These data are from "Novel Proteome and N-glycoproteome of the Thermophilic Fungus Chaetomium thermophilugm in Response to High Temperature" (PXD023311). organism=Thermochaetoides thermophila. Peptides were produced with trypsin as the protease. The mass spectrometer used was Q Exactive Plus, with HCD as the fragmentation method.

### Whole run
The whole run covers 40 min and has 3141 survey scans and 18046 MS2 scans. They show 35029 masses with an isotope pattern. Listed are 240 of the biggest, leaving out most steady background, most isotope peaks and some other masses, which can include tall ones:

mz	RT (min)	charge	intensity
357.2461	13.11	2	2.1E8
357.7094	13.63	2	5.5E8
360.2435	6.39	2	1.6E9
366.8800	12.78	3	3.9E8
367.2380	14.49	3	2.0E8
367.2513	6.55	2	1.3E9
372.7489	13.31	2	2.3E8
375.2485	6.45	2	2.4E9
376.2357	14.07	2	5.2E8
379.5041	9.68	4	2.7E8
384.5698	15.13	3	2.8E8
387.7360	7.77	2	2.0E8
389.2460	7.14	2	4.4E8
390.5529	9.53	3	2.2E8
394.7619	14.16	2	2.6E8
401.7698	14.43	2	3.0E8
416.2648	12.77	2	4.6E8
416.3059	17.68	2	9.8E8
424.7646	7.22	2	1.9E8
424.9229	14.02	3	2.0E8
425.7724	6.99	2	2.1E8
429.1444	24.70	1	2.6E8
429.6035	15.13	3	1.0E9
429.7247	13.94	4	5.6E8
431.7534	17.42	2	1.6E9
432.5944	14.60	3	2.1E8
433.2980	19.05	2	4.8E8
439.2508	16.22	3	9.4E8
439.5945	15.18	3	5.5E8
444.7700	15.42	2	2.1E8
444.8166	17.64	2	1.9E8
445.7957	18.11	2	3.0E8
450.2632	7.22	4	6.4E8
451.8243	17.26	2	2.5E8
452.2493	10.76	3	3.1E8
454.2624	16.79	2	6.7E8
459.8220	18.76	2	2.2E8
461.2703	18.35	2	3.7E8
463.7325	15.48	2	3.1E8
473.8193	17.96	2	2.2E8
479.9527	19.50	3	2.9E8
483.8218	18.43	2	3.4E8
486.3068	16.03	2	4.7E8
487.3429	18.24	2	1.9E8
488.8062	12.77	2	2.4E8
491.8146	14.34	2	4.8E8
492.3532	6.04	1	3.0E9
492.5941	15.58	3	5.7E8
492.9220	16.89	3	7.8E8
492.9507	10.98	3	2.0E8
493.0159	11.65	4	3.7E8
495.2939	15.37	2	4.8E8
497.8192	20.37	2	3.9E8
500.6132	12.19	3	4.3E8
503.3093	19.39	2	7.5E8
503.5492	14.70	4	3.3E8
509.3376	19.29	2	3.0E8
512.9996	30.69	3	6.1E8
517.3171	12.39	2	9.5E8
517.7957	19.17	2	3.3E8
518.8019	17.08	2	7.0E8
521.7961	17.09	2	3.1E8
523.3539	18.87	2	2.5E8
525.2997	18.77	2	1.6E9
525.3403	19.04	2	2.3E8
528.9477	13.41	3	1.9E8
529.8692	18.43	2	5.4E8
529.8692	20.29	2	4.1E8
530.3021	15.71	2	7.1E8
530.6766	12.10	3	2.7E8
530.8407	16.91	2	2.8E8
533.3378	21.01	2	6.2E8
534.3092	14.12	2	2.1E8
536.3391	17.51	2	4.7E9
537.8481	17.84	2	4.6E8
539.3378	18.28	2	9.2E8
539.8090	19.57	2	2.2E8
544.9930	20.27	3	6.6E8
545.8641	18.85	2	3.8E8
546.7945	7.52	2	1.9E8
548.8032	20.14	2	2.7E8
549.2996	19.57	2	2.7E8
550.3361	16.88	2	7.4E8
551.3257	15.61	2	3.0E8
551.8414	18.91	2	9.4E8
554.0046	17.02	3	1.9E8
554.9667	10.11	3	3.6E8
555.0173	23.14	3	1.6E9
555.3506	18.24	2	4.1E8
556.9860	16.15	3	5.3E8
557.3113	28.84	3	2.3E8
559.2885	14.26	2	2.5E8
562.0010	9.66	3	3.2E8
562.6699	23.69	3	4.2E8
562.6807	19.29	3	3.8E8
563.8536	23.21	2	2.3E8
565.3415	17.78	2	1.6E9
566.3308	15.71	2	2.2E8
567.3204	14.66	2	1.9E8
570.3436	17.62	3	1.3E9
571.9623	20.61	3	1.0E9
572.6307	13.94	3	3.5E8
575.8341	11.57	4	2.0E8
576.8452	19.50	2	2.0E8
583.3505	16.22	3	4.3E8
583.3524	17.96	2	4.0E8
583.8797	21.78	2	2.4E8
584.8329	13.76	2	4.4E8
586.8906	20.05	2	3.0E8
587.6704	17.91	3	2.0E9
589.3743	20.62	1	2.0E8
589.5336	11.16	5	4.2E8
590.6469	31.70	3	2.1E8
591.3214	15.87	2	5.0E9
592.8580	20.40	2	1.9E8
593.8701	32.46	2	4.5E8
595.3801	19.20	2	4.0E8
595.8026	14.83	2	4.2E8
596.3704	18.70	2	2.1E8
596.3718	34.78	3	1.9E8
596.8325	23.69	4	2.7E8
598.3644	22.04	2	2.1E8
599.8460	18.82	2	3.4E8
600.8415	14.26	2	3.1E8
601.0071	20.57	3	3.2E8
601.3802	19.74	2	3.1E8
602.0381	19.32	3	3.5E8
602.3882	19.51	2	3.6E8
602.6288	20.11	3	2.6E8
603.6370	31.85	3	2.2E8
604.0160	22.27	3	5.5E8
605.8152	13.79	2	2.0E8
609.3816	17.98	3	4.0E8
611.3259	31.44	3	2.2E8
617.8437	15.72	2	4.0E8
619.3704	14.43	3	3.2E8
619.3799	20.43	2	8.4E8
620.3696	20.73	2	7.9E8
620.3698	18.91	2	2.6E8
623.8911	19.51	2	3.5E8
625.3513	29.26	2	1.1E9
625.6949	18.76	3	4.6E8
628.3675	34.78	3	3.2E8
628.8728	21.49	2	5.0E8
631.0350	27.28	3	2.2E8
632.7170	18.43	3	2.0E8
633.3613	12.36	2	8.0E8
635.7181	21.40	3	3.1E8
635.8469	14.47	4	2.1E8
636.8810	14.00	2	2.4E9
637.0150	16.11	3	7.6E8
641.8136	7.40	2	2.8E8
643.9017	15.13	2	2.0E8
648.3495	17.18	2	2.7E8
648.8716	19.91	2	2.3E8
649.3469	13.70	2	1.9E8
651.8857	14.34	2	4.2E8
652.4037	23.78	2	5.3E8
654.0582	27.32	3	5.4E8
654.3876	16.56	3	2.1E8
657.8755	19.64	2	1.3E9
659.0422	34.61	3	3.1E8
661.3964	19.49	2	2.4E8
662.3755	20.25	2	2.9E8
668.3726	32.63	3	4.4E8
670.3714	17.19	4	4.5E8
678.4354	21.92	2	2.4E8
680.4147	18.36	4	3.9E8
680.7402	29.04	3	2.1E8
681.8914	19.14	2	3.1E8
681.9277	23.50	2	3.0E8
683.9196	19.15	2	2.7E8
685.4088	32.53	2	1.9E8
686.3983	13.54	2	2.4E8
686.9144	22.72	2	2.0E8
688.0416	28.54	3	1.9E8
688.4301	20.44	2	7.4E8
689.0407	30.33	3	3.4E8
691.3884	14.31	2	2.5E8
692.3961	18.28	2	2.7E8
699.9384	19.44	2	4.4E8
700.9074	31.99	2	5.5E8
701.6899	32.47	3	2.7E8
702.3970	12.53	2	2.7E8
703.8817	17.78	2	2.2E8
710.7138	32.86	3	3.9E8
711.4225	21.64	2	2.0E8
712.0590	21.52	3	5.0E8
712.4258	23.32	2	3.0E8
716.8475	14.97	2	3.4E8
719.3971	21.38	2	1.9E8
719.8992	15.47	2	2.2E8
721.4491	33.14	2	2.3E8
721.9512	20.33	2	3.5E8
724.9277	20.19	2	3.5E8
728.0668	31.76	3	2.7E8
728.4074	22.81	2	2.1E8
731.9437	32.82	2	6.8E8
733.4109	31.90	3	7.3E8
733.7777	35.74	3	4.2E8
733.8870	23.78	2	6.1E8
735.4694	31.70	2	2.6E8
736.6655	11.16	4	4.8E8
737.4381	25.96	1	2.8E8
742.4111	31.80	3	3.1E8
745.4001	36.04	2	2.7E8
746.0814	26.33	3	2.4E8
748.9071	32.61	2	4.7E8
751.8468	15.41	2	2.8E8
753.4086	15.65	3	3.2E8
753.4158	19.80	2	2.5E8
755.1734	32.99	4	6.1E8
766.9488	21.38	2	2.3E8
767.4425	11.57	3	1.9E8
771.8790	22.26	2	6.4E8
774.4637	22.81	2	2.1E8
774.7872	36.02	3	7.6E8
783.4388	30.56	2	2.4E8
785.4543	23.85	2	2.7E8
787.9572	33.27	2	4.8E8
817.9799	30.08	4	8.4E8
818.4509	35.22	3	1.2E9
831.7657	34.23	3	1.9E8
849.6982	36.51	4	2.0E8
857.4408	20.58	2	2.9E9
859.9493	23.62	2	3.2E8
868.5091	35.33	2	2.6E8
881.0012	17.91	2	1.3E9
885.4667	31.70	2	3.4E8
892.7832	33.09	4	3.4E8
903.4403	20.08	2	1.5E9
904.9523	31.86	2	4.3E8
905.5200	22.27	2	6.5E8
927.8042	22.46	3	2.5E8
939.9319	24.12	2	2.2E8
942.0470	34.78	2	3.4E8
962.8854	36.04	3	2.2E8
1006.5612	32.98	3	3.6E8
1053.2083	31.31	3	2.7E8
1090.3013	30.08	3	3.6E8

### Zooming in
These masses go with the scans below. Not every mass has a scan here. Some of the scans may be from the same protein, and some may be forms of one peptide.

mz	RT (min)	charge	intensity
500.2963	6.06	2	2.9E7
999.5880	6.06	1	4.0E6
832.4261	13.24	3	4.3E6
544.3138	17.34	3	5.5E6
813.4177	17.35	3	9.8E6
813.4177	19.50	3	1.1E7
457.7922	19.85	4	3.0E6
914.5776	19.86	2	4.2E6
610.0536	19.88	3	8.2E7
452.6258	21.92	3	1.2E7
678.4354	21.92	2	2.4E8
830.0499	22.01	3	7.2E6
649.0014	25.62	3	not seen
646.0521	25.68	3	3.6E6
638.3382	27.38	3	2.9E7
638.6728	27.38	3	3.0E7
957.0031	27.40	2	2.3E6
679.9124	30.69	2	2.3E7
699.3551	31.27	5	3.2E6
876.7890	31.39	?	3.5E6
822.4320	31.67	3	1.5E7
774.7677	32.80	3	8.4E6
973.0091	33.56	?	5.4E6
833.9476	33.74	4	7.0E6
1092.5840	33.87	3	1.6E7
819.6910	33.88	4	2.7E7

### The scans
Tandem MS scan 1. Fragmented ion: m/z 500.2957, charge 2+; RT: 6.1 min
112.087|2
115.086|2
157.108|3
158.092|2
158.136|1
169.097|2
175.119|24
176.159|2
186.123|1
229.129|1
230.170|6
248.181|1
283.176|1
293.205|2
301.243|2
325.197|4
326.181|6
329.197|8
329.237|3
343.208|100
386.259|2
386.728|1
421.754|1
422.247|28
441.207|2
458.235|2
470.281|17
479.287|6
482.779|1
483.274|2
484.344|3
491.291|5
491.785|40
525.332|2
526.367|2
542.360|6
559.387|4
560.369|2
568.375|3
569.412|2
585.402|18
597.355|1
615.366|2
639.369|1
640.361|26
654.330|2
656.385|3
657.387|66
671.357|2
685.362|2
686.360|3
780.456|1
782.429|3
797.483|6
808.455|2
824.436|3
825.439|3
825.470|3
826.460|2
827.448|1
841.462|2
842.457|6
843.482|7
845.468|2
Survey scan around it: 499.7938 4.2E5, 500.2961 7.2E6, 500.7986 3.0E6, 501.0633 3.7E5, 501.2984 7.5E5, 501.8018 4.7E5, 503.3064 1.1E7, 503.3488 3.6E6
Assignments:
343.208  y3
657.387  b4
491.785  parent-NH3++
640.361  b4-NH3
175.119  y1
329.197  b4++
542.360  b3
326.181  y3-NH3
797.483  a6
230.170  whole tag
491.291  parent-H2O++
325.197  y3-H2O
825.470  b6
329.237  b1
157.108  y1-H2O
458.235  y4
301.243  a1
112.087  imm(R-NH3)
169.097  PA internal
671.357  y6
808.455  b6-NH3
158.092  y1-NH3
441.207  y4-NH3
654.330  y6-NH3
386.259  b2
525.332  b3-NH3
229.129  y2-NH3
Call: [TMT6plex]-VGRDPAR, probability 95%

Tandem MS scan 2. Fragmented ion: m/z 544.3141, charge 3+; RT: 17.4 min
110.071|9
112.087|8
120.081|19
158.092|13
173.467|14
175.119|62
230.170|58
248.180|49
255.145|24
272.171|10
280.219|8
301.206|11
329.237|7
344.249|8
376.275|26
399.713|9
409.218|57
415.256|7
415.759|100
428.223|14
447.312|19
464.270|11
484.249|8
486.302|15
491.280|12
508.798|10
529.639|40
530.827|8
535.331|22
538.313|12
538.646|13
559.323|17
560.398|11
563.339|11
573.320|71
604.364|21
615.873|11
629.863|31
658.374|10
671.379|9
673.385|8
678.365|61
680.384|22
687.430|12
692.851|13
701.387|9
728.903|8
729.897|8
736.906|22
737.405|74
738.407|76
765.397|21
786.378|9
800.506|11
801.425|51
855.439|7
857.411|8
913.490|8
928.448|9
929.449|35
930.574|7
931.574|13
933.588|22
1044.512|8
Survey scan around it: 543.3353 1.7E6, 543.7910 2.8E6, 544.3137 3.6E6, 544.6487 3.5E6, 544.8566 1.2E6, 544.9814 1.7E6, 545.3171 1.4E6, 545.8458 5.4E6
Assignments:
415.759  b4++
573.320  b6++
175.119  y1
230.170  whole tag
801.425  y6
629.863  b7++
255.145  y2-NH3
680.384  b8++
486.302  y4
158.092  y1-NH3
538.646  parent-H2O+++ iso1
538.313  parent-H2O+++
508.798  b5++
272.171  y2
671.379  b8-H2O++
112.087  imm(R-NH3)
1044.512  y9
Call: [TMT6plex]-K[TMT6plex]GADWELTPR, probability 99%
Apparently also in the isolation window: [TMT6plex]-AYVDSFR, charge 2, m/z 543.79; its peaks: y3 409.218, b2 464.270, b3 563.339, b4 678.365, b5 765.397, y6 786.378

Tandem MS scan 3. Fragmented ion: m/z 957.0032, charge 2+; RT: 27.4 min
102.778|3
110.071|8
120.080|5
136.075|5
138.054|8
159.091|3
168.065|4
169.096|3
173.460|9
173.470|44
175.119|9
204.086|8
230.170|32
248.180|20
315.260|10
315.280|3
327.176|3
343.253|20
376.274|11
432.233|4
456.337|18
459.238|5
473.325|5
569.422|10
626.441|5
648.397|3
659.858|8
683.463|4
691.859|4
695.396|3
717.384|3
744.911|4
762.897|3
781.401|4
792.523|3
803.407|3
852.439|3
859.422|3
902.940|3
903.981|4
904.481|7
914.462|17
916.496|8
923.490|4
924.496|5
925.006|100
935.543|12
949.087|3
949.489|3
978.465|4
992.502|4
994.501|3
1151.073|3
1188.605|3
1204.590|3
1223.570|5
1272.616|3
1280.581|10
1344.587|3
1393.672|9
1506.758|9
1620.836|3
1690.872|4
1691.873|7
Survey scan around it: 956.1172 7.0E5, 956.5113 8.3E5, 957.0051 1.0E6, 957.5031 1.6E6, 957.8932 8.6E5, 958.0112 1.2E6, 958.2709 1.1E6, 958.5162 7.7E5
Assignments:
925.006  parent-CH4SO++
230.170  whole tag
343.253  b1
456.337  b2
914.462  y8-CH4SO
935.543  b7
1280.581  y12-CH4SO
569.422  b3
315.260  a1
175.119  y1
1393.672  y13-CH4SO
1506.758  y14-CH4SO
110.071  imm(H)
1223.570  y11-CH4SO
626.441  b4
978.465  y8
691.859  b11++
683.463  b5
432.233  y3
1344.587  y12
159.091  imm(W)
Call: [TMT6plex]-IILGGHDWGGM[Oxidation]VAWR, probability 99%

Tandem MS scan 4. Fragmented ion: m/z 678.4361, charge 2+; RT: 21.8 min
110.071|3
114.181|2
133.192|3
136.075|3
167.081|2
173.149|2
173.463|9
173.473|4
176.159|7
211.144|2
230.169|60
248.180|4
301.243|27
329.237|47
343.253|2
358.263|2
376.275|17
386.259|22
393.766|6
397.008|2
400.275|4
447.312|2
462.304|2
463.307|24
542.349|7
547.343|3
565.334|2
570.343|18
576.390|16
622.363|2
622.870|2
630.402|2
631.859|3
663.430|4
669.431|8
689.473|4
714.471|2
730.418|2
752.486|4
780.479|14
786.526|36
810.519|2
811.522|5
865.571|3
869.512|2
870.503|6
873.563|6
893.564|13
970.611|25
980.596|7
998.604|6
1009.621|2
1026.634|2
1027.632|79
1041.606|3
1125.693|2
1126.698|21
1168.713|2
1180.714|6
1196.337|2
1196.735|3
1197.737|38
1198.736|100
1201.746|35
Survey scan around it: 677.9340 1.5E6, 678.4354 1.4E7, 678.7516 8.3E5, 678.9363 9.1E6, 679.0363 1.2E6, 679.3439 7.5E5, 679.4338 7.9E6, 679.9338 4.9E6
Assignments:
1027.632  y8
230.169  whole tag
329.237  b1
786.526  y5
301.243  a1
970.611  y7
463.307  y2
386.259  b2
570.343  b4
376.275  y1
576.390  y3
780.479  b6
893.564  b7
669.431  parent-H2O++
542.349  a4
980.596  b8
393.766  y5++
873.563  y6
689.473  y4
752.486  a6
865.571  a7
1009.621  y8-H2O
358.263  a2
211.144  PL internal
Call: [TMT6plex]-VGPSPLLSK[TMT6plex], probability 99%

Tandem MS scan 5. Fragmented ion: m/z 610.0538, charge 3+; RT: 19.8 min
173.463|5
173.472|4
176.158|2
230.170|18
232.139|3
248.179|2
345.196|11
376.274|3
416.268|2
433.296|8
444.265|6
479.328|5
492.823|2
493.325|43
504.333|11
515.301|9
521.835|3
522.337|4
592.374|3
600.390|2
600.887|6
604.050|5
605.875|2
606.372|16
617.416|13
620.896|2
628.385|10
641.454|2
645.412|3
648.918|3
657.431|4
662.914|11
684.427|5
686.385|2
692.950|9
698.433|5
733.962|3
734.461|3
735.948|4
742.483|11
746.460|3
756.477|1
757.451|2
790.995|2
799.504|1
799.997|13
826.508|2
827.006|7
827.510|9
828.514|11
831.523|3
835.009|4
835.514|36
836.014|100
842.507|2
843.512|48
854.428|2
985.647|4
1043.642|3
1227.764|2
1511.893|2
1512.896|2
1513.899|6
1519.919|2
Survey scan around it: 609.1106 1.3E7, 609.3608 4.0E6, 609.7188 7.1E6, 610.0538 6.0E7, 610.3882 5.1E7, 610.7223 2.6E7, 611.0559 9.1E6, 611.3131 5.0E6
Assignments:
843.512  y6
493.325  b5++
230.170  whole tag
606.372  b7++
617.416  y4
345.196  b1
742.483  y10++
504.333  y3
662.914  b8++
628.385  b4
692.950  y9++
515.301  b3
433.296  y2
600.887  y7++
444.265  b2
604.050  parent-H2O+++
698.433  b9++
657.431  y8++
985.647  b5
734.461  y10-NH3++ iso1
648.918  y8-NH3++
746.460  y5
733.962  y10-NH3++
592.374  y7-NH3++
376.274  y1
416.268  a2
600.390  y4-NH3
641.454  VALK[TMT6plex] internal
Call: [TMT6plex]-DVALK[TMT6plex]PELAGK[TMT6plex], probability 99%

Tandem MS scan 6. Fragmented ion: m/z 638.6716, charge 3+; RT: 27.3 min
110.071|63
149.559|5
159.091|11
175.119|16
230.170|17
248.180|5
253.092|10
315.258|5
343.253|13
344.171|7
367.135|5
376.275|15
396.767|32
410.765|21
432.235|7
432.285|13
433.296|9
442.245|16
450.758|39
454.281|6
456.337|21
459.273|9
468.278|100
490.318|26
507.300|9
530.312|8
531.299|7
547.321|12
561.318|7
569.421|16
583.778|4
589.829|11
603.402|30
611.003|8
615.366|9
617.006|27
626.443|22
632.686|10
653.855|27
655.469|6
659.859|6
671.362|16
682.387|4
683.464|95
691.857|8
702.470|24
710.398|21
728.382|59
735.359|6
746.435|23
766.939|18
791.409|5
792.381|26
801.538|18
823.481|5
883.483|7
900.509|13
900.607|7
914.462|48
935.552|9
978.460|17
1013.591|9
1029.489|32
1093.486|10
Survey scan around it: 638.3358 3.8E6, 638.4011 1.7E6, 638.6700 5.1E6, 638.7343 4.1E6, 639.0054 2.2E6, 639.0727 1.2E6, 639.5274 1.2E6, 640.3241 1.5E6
Assignments:
468.278  b7++
683.464  b5
110.071  imm(H)
728.382  y7-CH4SO
914.462  y8-CH4SO
1029.489  y9-CH4SO
617.006  parent-CH4SO+++
792.381  y7
626.443  b4
410.765  b6++
456.337  b2
230.170  whole tag
978.460  y8
569.421  b3
671.362  y6-CH4SO
175.119  y1
343.253  b1
159.091  imm(W)
589.829  b9++
1093.486  y9
253.092  HD internal
459.273  b7-H2O++
935.552  b7
691.857  b11++
531.299  y4
432.235  y3
344.171  y2-NH3
561.318  b8++
735.359  y6
655.469  a5
315.258  a1
367.135  GGHD internal
Call: [TMT6plex]-IILGGHDWGGM[Oxidation]VAWR selected as M+1, probability 99%

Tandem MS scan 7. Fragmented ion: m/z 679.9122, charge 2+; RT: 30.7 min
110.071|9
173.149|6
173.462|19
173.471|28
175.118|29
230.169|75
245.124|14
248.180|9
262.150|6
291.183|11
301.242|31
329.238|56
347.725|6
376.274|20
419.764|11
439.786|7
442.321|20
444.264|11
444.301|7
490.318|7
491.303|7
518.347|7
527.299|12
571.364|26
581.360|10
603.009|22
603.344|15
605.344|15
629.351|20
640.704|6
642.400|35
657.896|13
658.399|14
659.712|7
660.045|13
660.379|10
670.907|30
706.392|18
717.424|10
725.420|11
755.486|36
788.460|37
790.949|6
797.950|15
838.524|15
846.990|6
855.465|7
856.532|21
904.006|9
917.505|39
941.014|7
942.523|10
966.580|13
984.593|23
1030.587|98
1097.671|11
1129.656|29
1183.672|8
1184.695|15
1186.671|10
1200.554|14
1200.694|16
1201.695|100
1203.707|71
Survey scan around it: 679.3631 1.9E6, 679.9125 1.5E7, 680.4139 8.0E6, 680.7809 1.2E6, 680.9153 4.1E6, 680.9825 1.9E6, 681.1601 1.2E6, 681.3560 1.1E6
Assignments:
1030.587  y9
230.169  whole tag
329.238  b1
917.505  y8
788.460  y7
755.486  b5
642.400  b4
301.242  a1
670.907  parent-H2O++
175.118  y1
571.364  b3
984.593  b7
856.532  b6
442.321  b2
838.524  b6-H2O
1184.695  b9
245.124  y2-NH3
966.580  b7-H2O
1097.671  b8
717.424  y6
262.150  y2
Call: [TMT6plex]-VIEALTQLSR, probability 99%

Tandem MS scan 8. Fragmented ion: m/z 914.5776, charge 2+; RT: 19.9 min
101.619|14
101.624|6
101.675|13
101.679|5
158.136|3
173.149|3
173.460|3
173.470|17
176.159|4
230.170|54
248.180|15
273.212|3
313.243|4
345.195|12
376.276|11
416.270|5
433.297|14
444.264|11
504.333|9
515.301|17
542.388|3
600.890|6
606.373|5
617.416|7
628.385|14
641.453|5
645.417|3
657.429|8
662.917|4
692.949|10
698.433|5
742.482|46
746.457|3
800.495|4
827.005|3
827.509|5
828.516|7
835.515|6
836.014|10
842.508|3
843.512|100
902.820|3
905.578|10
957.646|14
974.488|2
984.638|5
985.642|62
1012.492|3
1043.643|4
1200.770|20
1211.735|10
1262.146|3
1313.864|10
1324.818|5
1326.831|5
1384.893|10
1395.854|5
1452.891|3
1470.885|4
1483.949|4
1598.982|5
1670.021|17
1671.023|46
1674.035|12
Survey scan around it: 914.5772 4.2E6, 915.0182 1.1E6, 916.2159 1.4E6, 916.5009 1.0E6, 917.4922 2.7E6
Same neutral mass as scan 5, in a different charge state and at about the same time. Shared peaks include scan 5's y3, y4, y5, y6, y7++, y8++, y9++ and y10++.
Assignments:
843.512  y6
985.642  b5
230.170  whole tag
742.482  y10++
1200.770  y7
515.301  b3
628.385  b4
957.646  a5
433.297  y2
345.195  b1
376.276  y1
444.264  b2
1313.864  y8
1384.893  y9
692.949  y9++
1211.735  b7
905.578  parent-H2O++
504.333  y3
657.429  y8++
617.416  y4
600.890  y7++
416.270  a2
641.453  VALK[TMT6plex] internal
1324.818  b8
1395.854  b9
698.433  b9++
606.373  b7++
662.917  b8++
1483.949  y10
1452.891  b10
542.388  ALK[TMT6plex] internal
746.457  y5
Call: [TMT6plex]-DVALK[TMT6plex]PELAGK[TMT6plex], probability 99%

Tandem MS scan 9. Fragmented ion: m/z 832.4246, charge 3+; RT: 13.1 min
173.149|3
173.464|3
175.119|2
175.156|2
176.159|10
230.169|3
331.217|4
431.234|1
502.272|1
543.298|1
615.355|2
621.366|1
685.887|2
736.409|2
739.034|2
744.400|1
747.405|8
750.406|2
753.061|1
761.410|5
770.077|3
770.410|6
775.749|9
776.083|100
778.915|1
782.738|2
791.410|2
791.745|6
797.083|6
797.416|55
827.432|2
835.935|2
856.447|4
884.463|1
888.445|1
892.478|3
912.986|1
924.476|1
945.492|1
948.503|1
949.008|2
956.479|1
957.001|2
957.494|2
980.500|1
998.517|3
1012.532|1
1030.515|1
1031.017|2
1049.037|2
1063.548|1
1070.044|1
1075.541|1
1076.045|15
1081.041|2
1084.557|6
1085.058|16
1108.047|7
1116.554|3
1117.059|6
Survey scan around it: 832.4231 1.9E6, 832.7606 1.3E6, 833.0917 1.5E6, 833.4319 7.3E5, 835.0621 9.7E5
Assignments:
761.410  b4
892.478  y14-CH4SO++
230.169  whole tag
827.432  y8-CH4SO
175.119  y1
615.355  y6
1031.017  y16-NH3++
956.479  y9-CH4SO
924.476  y14++
502.272  y5
1030.515  y16-H2O++
744.400  y7
431.234  y4
Call: [TMT6plex]-M[Carbamidomethyl]TEINNK[TMT6plex]EEM[Oxidation]ELAQAGR, probability 30% or [TMT6plex]-MTE[Carbamidomethyl]INNK[TMT6plex]EEM[Oxidation]ELAQAGR, probability 10%

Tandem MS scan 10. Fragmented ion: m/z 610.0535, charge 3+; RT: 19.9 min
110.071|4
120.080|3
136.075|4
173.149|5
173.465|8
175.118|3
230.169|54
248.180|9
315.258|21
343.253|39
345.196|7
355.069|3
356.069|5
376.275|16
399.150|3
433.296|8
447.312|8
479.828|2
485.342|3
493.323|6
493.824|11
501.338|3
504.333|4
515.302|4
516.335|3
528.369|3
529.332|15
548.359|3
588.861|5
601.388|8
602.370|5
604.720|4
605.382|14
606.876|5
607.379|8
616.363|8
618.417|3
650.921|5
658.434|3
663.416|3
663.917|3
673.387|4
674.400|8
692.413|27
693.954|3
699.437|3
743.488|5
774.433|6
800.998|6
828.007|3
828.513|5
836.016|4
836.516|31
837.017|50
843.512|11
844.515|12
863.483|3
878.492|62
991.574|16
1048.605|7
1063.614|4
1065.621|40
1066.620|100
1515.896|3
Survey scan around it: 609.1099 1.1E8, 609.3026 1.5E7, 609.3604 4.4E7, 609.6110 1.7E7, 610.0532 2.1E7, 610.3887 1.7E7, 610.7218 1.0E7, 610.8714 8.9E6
Same precursor as scan 5 and at about the same time. The peaks in common include scan 5's b1, b3, b5++, y1, y2, y3 and y6.
Assignments:
230.169  whole tag
376.275  y1
843.512  y6
433.296  y2
345.196  b1
493.323  b5++
515.302  b3
504.333  y3
Call: [TMT6plex]-DVALK[TMT6plex]PELAGK[TMT6plex], probability 90%
Apparently also in the isolation window: [TMT6plex]-IWSGTAK[TMT6plex], charge 2, m/z 610.87; its peaks: y2 447.312, b2 529.332, y3 548.359, y4 605.382, b3 616.363, b4 673.387, y5 692.413, b5 774.433, y6 878.492

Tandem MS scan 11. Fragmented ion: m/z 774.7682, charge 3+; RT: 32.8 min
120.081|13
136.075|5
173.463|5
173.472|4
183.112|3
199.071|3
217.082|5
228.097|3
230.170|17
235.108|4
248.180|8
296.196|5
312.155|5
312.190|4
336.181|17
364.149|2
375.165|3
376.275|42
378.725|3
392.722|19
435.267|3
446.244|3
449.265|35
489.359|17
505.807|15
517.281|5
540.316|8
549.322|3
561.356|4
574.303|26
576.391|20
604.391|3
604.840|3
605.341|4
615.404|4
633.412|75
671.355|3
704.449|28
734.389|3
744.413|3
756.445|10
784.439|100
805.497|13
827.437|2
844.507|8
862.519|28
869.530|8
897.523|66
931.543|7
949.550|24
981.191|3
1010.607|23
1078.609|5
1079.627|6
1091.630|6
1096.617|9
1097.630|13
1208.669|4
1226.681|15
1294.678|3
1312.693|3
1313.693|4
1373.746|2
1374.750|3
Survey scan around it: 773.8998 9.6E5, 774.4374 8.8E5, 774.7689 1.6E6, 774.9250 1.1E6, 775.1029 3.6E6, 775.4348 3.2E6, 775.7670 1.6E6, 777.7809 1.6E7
Assignments:
784.439  b6
633.412  y4
897.523  b7
376.275  y1
704.449  y5
862.519  y7
574.303  b4
949.550  y8
1010.607  b8
576.391  y3
489.359  y2
230.170  whole tag
1226.681  b10
120.081  imm(F)
805.497  y6
1097.630  b9
756.445  a6
1096.617  y9
844.507  y7-H2O
869.530  a7
931.543  y8-H2O
1079.627  b9-H2O
217.082  SE internal
517.281  b3
1078.609  y9-H2O
1208.669  b10-H2O
1313.693  y11 iso1
235.108  FS internal
615.404  y4-H2O
1312.693  y11
1294.678  y11-H2O
671.355  b5
446.244  b2
1374.750  b11 iso1
199.071  SE-H2O internal
364.149  SEF internal
1373.746  b11
Call: [TMT6plex]-ESAGPLILSEFSGTAGSLK[TMT6plex], probability 99%

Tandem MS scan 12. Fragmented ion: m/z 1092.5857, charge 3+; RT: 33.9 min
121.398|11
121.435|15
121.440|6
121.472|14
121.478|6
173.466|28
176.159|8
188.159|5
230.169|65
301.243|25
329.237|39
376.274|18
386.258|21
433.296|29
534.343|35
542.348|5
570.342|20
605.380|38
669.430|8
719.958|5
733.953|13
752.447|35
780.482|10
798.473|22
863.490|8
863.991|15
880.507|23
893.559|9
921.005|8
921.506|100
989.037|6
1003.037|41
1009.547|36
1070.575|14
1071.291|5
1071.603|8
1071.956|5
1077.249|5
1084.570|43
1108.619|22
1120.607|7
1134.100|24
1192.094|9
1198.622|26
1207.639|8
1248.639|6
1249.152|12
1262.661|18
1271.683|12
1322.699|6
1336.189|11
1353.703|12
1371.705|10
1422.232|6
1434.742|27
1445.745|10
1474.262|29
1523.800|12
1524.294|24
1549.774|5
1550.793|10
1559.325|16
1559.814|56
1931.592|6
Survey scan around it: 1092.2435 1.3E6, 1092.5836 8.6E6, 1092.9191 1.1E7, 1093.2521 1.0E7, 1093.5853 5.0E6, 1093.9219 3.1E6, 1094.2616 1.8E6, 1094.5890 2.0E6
Compared with scan 4, the neutral mass is about 1919.88 Da heavier. Recurring here: that scan's b1, b2, b4, b6, b7 and y1. Moved by the same mass, divided by the ion's charge: scan 4's y5++ to 1353.703 (y19++ here).
Assignments:
921.506  b13++
230.169  whole tag
1084.570  b15++
1003.037  b14++
329.237  b1
605.380  y4
1009.547  y7
752.447  y5
534.343  y3
433.296  y2
1474.262  y22++
1434.742  y10
1198.622  b17++
301.243  a1
1134.100  b16++
880.507  y6
1108.619  y8
798.473  b11++
386.258  b2
570.342  b4
1262.661  b18++
376.274  y1
863.991  b12++
733.953  b10++
1353.703  y19++
1249.152  y17++ iso1
1271.683  y9
1336.189  b19++
1371.705  b20++
1445.745  y21++
780.482  b6
893.559  b7
1192.094  y16++
669.430  b9++
1248.639  y17++
1422.232  b21++
542.348  a4
1549.774  y11
Call: [TMT6plex]-VGPSPLLSK[TMT6plex]EEMDYYVEQFATGK[TMT6plex], probability 99%

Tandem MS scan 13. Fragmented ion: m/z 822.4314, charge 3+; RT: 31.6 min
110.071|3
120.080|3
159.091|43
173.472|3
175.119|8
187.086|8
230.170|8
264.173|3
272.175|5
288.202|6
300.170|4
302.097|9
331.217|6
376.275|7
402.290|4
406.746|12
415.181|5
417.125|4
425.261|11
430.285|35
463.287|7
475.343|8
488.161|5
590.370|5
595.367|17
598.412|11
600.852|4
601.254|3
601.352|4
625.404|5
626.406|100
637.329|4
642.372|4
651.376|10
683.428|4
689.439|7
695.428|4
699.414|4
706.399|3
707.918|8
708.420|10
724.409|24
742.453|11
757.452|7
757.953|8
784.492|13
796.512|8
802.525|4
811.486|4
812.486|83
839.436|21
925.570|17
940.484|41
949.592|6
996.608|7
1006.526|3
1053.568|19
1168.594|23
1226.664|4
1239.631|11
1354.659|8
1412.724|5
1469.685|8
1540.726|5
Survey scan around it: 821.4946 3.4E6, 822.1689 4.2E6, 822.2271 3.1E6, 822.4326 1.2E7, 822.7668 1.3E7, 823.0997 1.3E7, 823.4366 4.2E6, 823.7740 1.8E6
Assignments:
626.406  b4
812.486  b5
159.091  imm(W)
940.484  y8
430.285  b2
724.409  y6
1168.594  y10
839.436  y7
1053.568  y9
925.570  b6
595.367  y5
784.492  a5
425.261  y3
1239.631  y11
598.412  a4
302.097  ADD internal
1354.659  y12
230.170  whole tag
1469.685  y13
175.119  y1
996.608  b7
288.202  y2
331.217  b1
1540.726  y14
1412.724  b11
272.175  WL-CO internal
415.181  LADD internal
417.125  DDAD internal
1226.664  b9
402.290  a2
300.170  WL internal
110.071  imm(H)
706.399  y6-H2O
Call: [TMT6plex]-TVPVWLADDADLTDEGIHLR, probability 99%

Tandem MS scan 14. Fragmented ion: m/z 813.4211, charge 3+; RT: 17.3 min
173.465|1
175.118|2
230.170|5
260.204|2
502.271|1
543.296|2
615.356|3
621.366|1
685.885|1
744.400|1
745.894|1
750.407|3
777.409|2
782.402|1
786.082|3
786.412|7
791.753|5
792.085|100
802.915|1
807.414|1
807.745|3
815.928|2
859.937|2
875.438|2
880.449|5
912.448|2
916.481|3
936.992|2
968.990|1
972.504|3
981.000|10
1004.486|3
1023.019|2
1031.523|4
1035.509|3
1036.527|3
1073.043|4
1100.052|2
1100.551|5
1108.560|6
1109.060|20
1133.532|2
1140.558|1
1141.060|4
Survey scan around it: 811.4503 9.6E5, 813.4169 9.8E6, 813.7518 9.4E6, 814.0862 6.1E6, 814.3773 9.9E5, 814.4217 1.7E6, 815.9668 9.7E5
Assignments:
792.085  parent-CH4SO+++
981.000  y15++
230.170  whole tag
1031.523  y16++
1004.486  y9
807.745  parent-NH3+++
916.481  y14++
615.356  y6
912.448  b11++
875.438  y8
175.118  y1
543.296  b3-CH4SO
1133.532  y10
859.937  y13++
1023.019  y16-NH3++
807.414  parent-H2O+++
802.915  y12++
744.400  y7
745.894  y11++
782.402  b9++
502.271  y5
968.990  b12++
Call: [TMT6plex]-M[Oxidation]TEINNK[TMT6plex]EEMELAQAGR, probability 99%

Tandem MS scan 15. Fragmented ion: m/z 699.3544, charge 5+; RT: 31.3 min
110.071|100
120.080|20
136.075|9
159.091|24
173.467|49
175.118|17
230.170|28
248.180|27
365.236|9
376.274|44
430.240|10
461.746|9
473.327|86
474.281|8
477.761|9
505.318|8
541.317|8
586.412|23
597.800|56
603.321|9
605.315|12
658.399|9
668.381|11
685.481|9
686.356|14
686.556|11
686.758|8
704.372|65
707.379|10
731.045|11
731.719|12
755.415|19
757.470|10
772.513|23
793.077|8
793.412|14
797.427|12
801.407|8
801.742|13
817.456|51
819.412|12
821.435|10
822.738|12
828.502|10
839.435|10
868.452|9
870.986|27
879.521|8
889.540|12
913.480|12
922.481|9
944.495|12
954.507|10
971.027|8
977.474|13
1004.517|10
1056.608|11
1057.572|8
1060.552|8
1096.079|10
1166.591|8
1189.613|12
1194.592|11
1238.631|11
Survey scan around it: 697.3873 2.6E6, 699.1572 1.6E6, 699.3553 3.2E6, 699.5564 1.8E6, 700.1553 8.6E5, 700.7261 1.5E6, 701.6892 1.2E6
Assignments:
110.071  imm(H)
704.372  b4
817.456  y6
230.170  whole tag
159.091  imm(W)
755.415  b5-CH4SO
175.118  y1
793.412  y19+++ iso1
686.356  y5-H2O
977.474  b7
822.738  b19+++
913.480  b7-CH4SO
605.315  b3
819.412  b5
731.045  y18+++
1096.079  y18++
707.379  y17+++
954.507  y7
477.761  y7++
603.321  y4
541.317  b3-CH4SO
793.077  y19+++
474.281  y3
801.407  b5-H2O
1060.552  y17++
Call: [TMT6plex]-M[Oxidation]VEVDASHWALWERPAEVNAHLTEWLR selected as M+2, probability 95%

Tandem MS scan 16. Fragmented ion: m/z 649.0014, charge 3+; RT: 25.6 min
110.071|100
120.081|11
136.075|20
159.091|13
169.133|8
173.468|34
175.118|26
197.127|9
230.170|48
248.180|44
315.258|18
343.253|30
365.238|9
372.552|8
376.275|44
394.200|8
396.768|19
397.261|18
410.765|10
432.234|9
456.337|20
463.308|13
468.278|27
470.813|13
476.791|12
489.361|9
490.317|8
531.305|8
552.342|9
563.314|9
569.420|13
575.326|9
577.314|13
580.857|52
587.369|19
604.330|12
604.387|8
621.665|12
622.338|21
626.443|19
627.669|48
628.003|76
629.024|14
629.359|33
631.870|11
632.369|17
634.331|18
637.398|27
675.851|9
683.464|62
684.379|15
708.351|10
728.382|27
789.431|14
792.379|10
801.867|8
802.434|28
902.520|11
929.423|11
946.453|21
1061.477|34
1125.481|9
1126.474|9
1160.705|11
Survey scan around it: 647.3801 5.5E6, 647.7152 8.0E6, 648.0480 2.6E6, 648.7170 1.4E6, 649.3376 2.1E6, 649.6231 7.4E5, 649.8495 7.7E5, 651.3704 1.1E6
Compared with scan 3, the neutral mass is about 31.99 Da heavier. Shared peaks include scan 3's b1, b2, b3, b4, b5, y1 and y3.
Assignments:
110.071  imm(H)
628.003  parent-CH4SO+++ iso1
683.464  b5
230.170  whole tag
627.669  parent-CH4SO+++
1061.477  y9-CH4SO
343.253  b1
468.278  b7++
728.382  y7-CH4SO
175.118  y1
946.453  y8-CH4SO
456.337  b2
626.443  b4
315.258  a1
634.331  b10++
577.314  b8++
569.420  b3
159.091  imm(W)
792.379  y7
410.765  b6++
432.234  y3
1125.481  y9
531.305  y4
Call: [TMT6plex]-IILGGHDW[Dioxidation]GGM[Oxidation]VAWR, probability 90%

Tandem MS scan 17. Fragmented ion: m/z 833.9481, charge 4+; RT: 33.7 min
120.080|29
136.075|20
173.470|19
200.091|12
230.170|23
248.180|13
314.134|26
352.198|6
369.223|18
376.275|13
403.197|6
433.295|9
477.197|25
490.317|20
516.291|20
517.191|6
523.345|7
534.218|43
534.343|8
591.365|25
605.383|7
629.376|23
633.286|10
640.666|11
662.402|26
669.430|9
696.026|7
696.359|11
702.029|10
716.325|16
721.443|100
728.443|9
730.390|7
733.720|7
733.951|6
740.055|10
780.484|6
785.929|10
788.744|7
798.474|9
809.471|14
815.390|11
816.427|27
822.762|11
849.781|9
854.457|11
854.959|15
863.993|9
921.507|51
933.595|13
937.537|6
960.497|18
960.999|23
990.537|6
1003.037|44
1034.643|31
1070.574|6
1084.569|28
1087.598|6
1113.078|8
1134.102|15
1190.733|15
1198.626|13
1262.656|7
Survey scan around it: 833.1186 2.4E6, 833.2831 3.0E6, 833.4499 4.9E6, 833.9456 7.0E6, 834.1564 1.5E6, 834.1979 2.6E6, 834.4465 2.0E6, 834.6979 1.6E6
Assignments: none
Call: not identified

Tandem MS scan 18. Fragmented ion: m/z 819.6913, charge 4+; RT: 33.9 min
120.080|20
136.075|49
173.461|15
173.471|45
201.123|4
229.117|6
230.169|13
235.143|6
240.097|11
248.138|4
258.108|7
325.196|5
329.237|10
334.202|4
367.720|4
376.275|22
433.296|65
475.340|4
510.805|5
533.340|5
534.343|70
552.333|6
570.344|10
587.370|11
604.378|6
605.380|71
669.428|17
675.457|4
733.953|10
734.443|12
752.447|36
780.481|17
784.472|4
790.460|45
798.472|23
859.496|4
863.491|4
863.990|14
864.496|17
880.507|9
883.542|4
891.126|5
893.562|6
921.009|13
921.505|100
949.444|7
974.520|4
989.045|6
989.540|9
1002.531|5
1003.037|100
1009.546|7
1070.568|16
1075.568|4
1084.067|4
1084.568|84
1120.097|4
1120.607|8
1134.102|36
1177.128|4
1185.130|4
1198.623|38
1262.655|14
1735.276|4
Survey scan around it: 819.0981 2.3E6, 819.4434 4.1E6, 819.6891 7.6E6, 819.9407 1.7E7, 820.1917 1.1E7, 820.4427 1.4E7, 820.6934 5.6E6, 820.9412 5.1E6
The same neutral mass as scan 12, in a different charge state and at about the same time. Shared peaks include scan 12's b18++, y1, y2, y3, y4, y5, y6 and y7.
Assignments:
1003.037  b14++
921.505  b13++
1084.568  b15++
605.380  y4
534.343  y3
433.296  y2
136.075  imm(Y)
1198.623  b17++
1134.102  b16++
752.447  y5
798.472  b11++
376.275  y1
120.080  imm(F)
780.481  b6
864.496  b12++ iso1
669.428  b9++
1262.655  b18++
863.990  b12++
230.169  whole tag
734.443  y5-H2O
587.370  y4-H2O
240.097  EQ-H2O internal
329.237  b1
733.953  b10++
570.344  b4
880.507  y6
1009.546  y7
258.108  EQ internal
893.562  b7
552.333  b4-H2O
229.117  VE internal
201.123  LS internal
1075.568  b15-H2O++
367.720  y5-H2O++
Call: [TMT6plex]-VGPSPLLSK[TMT6plex]EEMDYYVEQFATGK[TMT6plex], probability 99%

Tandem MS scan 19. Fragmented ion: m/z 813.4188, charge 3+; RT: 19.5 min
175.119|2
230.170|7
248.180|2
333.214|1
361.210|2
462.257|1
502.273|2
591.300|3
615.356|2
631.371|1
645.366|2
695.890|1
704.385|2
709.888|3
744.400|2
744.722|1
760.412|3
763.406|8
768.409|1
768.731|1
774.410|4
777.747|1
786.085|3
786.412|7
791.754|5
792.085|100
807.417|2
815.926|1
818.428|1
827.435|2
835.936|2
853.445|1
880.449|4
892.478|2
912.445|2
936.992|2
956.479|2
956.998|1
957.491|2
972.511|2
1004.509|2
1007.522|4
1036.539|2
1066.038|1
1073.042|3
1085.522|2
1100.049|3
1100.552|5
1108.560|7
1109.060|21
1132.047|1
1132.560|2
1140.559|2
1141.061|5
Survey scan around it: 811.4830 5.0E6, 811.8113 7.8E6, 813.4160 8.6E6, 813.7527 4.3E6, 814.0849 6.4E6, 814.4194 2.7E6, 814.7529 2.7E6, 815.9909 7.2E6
The same precursor as scan 14, but 2 min later. A modification may sit on another residue here, which would move the fragments between the two sites. The peaks in common include scan 14's b11++, y1, y5, y6 and y7.
Assignments:
792.085  parent-CH4SO+++
230.170  whole tag
774.410  b9++
591.300  b3
709.888  b8++
615.356  y6
361.210  b1
645.366  b7++
175.119  y1
827.435  y8-CH4SO
807.417  parent-H2O+++
957.491  y9-CH4SO iso1
912.445  b11++
744.400  y7
956.479  y9-CH4SO
704.385  b4
1132.560  b16++
502.273  y5
1085.522  y10-CH4SO
1004.509  b13++
818.428  b5
333.214  a1
462.257  b2
Call: [TMT6plex]-MTEINNK[TMT6plex]EEM[Oxidation]ELAQAGR, probability 90%

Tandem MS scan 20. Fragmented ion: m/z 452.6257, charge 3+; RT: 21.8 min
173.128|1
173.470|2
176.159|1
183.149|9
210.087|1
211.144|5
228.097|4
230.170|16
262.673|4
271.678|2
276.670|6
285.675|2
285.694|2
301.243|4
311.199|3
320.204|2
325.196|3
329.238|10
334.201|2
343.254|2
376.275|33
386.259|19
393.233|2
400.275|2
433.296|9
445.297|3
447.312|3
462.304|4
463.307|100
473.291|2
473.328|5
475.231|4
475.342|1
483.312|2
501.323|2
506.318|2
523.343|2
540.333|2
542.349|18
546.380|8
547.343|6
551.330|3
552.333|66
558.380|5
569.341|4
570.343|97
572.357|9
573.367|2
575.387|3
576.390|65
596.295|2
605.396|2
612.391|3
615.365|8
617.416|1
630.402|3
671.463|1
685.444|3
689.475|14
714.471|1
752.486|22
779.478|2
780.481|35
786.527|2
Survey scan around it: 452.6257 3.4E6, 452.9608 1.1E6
Same neutral mass as scan 4, in a different charge state and at about the same time. Recurring here: scan 4's b2, b4, b6, y1, y2, y3, y4 and y5.
Assignments:
463.307  y2
570.343  b4
552.333  b4-H2O
576.390  y3
780.481  b6
376.275  y1
752.486  a6
386.259  b2
542.349  a4
230.170  whole tag
689.475  y4
329.238  b1
183.149  PL-CO internal
211.144  PL internal
558.380  y3-H2O
301.243  a1
445.297  y2-H2O
786.527  y5
483.312  b3
671.463  y4-H2O
Call: [TMT6plex]-VGPSPLLSK[TMT6plex], probability 99%

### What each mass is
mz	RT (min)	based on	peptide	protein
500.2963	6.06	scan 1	[TMT6plex]-VGRDPAR	AB hydrolase-1 domain-containing protein (G0S5L4)
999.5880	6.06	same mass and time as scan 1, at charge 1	[TMT6plex]-VGRDPAR	AB hydrolase-1 domain-containing protein (G0S5L4)
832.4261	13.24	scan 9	[TMT6plex]-M[Carbamidomethyl]TEINNK[TMT6plex]EEM[Oxidation]ELAQAGR (only a guess)	AB hydrolase-1 domain-containing protein (G0S5L4), if the peptide is right
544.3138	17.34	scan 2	[TMT6plex]-K[TMT6plex]GADWELTPR	Trehalose-6-phosphate synthase-like protein (G0SBC0)
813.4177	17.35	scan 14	[TMT6plex]-M[Oxidation]TEINNK[TMT6plex]EEMELAQAGR	AB hydrolase-1 domain-containing protein (G0S5L4)
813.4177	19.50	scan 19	[TMT6plex]-MTEINNK[TMT6plex]EEM[Oxidation]ELAQAGR	AB hydrolase-1 domain-containing protein (G0S5L4)
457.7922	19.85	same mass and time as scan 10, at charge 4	[TMT6plex]-DVALK[TMT6plex]PELAGK[TMT6plex]	AB hydrolase-1 domain-containing protein (G0S5L4)
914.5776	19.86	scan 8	[TMT6plex]-DVALK[TMT6plex]PELAGK[TMT6plex]	AB hydrolase-1 domain-containing protein (G0S5L4)
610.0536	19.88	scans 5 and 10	[TMT6plex]-DVALK[TMT6plex]PELAGK[TMT6plex]	AB hydrolase-1 domain-containing protein (G0S5L4)
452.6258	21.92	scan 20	[TMT6plex]-VGPSPLLSK[TMT6plex]	AB hydrolase-1 domain-containing protein (G0S5L4)
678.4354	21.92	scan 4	[TMT6plex]-VGPSPLLSK[TMT6plex]	AB hydrolase-1 domain-containing protein (G0S5L4)
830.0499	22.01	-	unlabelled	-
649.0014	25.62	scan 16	[TMT6plex]-IILGGHDW[Dioxidation]GGM[Oxidation]VAWR	AB hydrolase-1 domain-containing protein (G0S5L4)
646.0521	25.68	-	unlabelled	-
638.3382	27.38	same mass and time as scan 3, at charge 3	[TMT6plex]-IILGGHDWGGM[Oxidation]VAWR	AB hydrolase-1 domain-containing protein (G0S5L4)
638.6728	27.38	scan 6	[TMT6plex]-IILGGHDWGGM[Oxidation]VAWR selected as M+1	AB hydrolase-1 domain-containing protein (G0S5L4)
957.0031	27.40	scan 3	[TMT6plex]-IILGGHDWGGM[Oxidation]VAWR	AB hydrolase-1 domain-containing protein (G0S5L4)
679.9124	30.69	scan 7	[TMT6plex]-VIEALTQLSR	Trehalose-6-phosphate synthase-like protein (G0SBC0)
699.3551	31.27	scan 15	[TMT6plex]-M[Oxidation]VEVDASHWALWERPAEVNAHLTEWLR selected as M+2	AB hydrolase-1 domain-containing protein (G0S5L4)
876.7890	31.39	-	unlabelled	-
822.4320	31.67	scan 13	[TMT6plex]-TVPVWLADDADLTDEGIHLR	Trehalose-6-phosphate synthase-like protein (G0SBC0)
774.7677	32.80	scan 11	[TMT6plex]-ESAGPLILSEFSGTAGSLK[TMT6plex]	Trehalose-6-phosphate synthase-like protein (G0SBC0)
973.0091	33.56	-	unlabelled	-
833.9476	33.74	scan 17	unlabelled	-
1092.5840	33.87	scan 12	[TMT6plex]-VGPSPLLSK[TMT6plex]EEMDYYVEQFATGK[TMT6plex]	AB hydrolase-1 domain-containing protein (G0S5L4)
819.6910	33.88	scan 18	[TMT6plex]-VGPSPLLSK[TMT6plex]EEMDYYVEQFATGK[TMT6plex]	AB hydrolase-1 domain-containing protein (G0S5L4)

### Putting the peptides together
- Scans 1, 3, 4, 5, 6, 8, 10, 12, 14, 15, 16, 18, 19 and 20: 7 peptides of AB hydrolase-1 domain-containing protein (CTHT_0024670, G0S5L4, Chaetomium thermophilum). These scans cover residues 185-199, 253-259, 304-326, 338-354, 369-379 and 389-415 of its 428 residues. Scan 9 may belong here too.
- Scans 2, 7, 11 and 13: 4 peptides of Trehalose-6-phosphate synthase-like protein (CTHT_0049680, G0SBC0, Chaetomium thermophilum). These scans cover residues 156-165, 256-275, 586-604 and 716-725 of its 971 residues.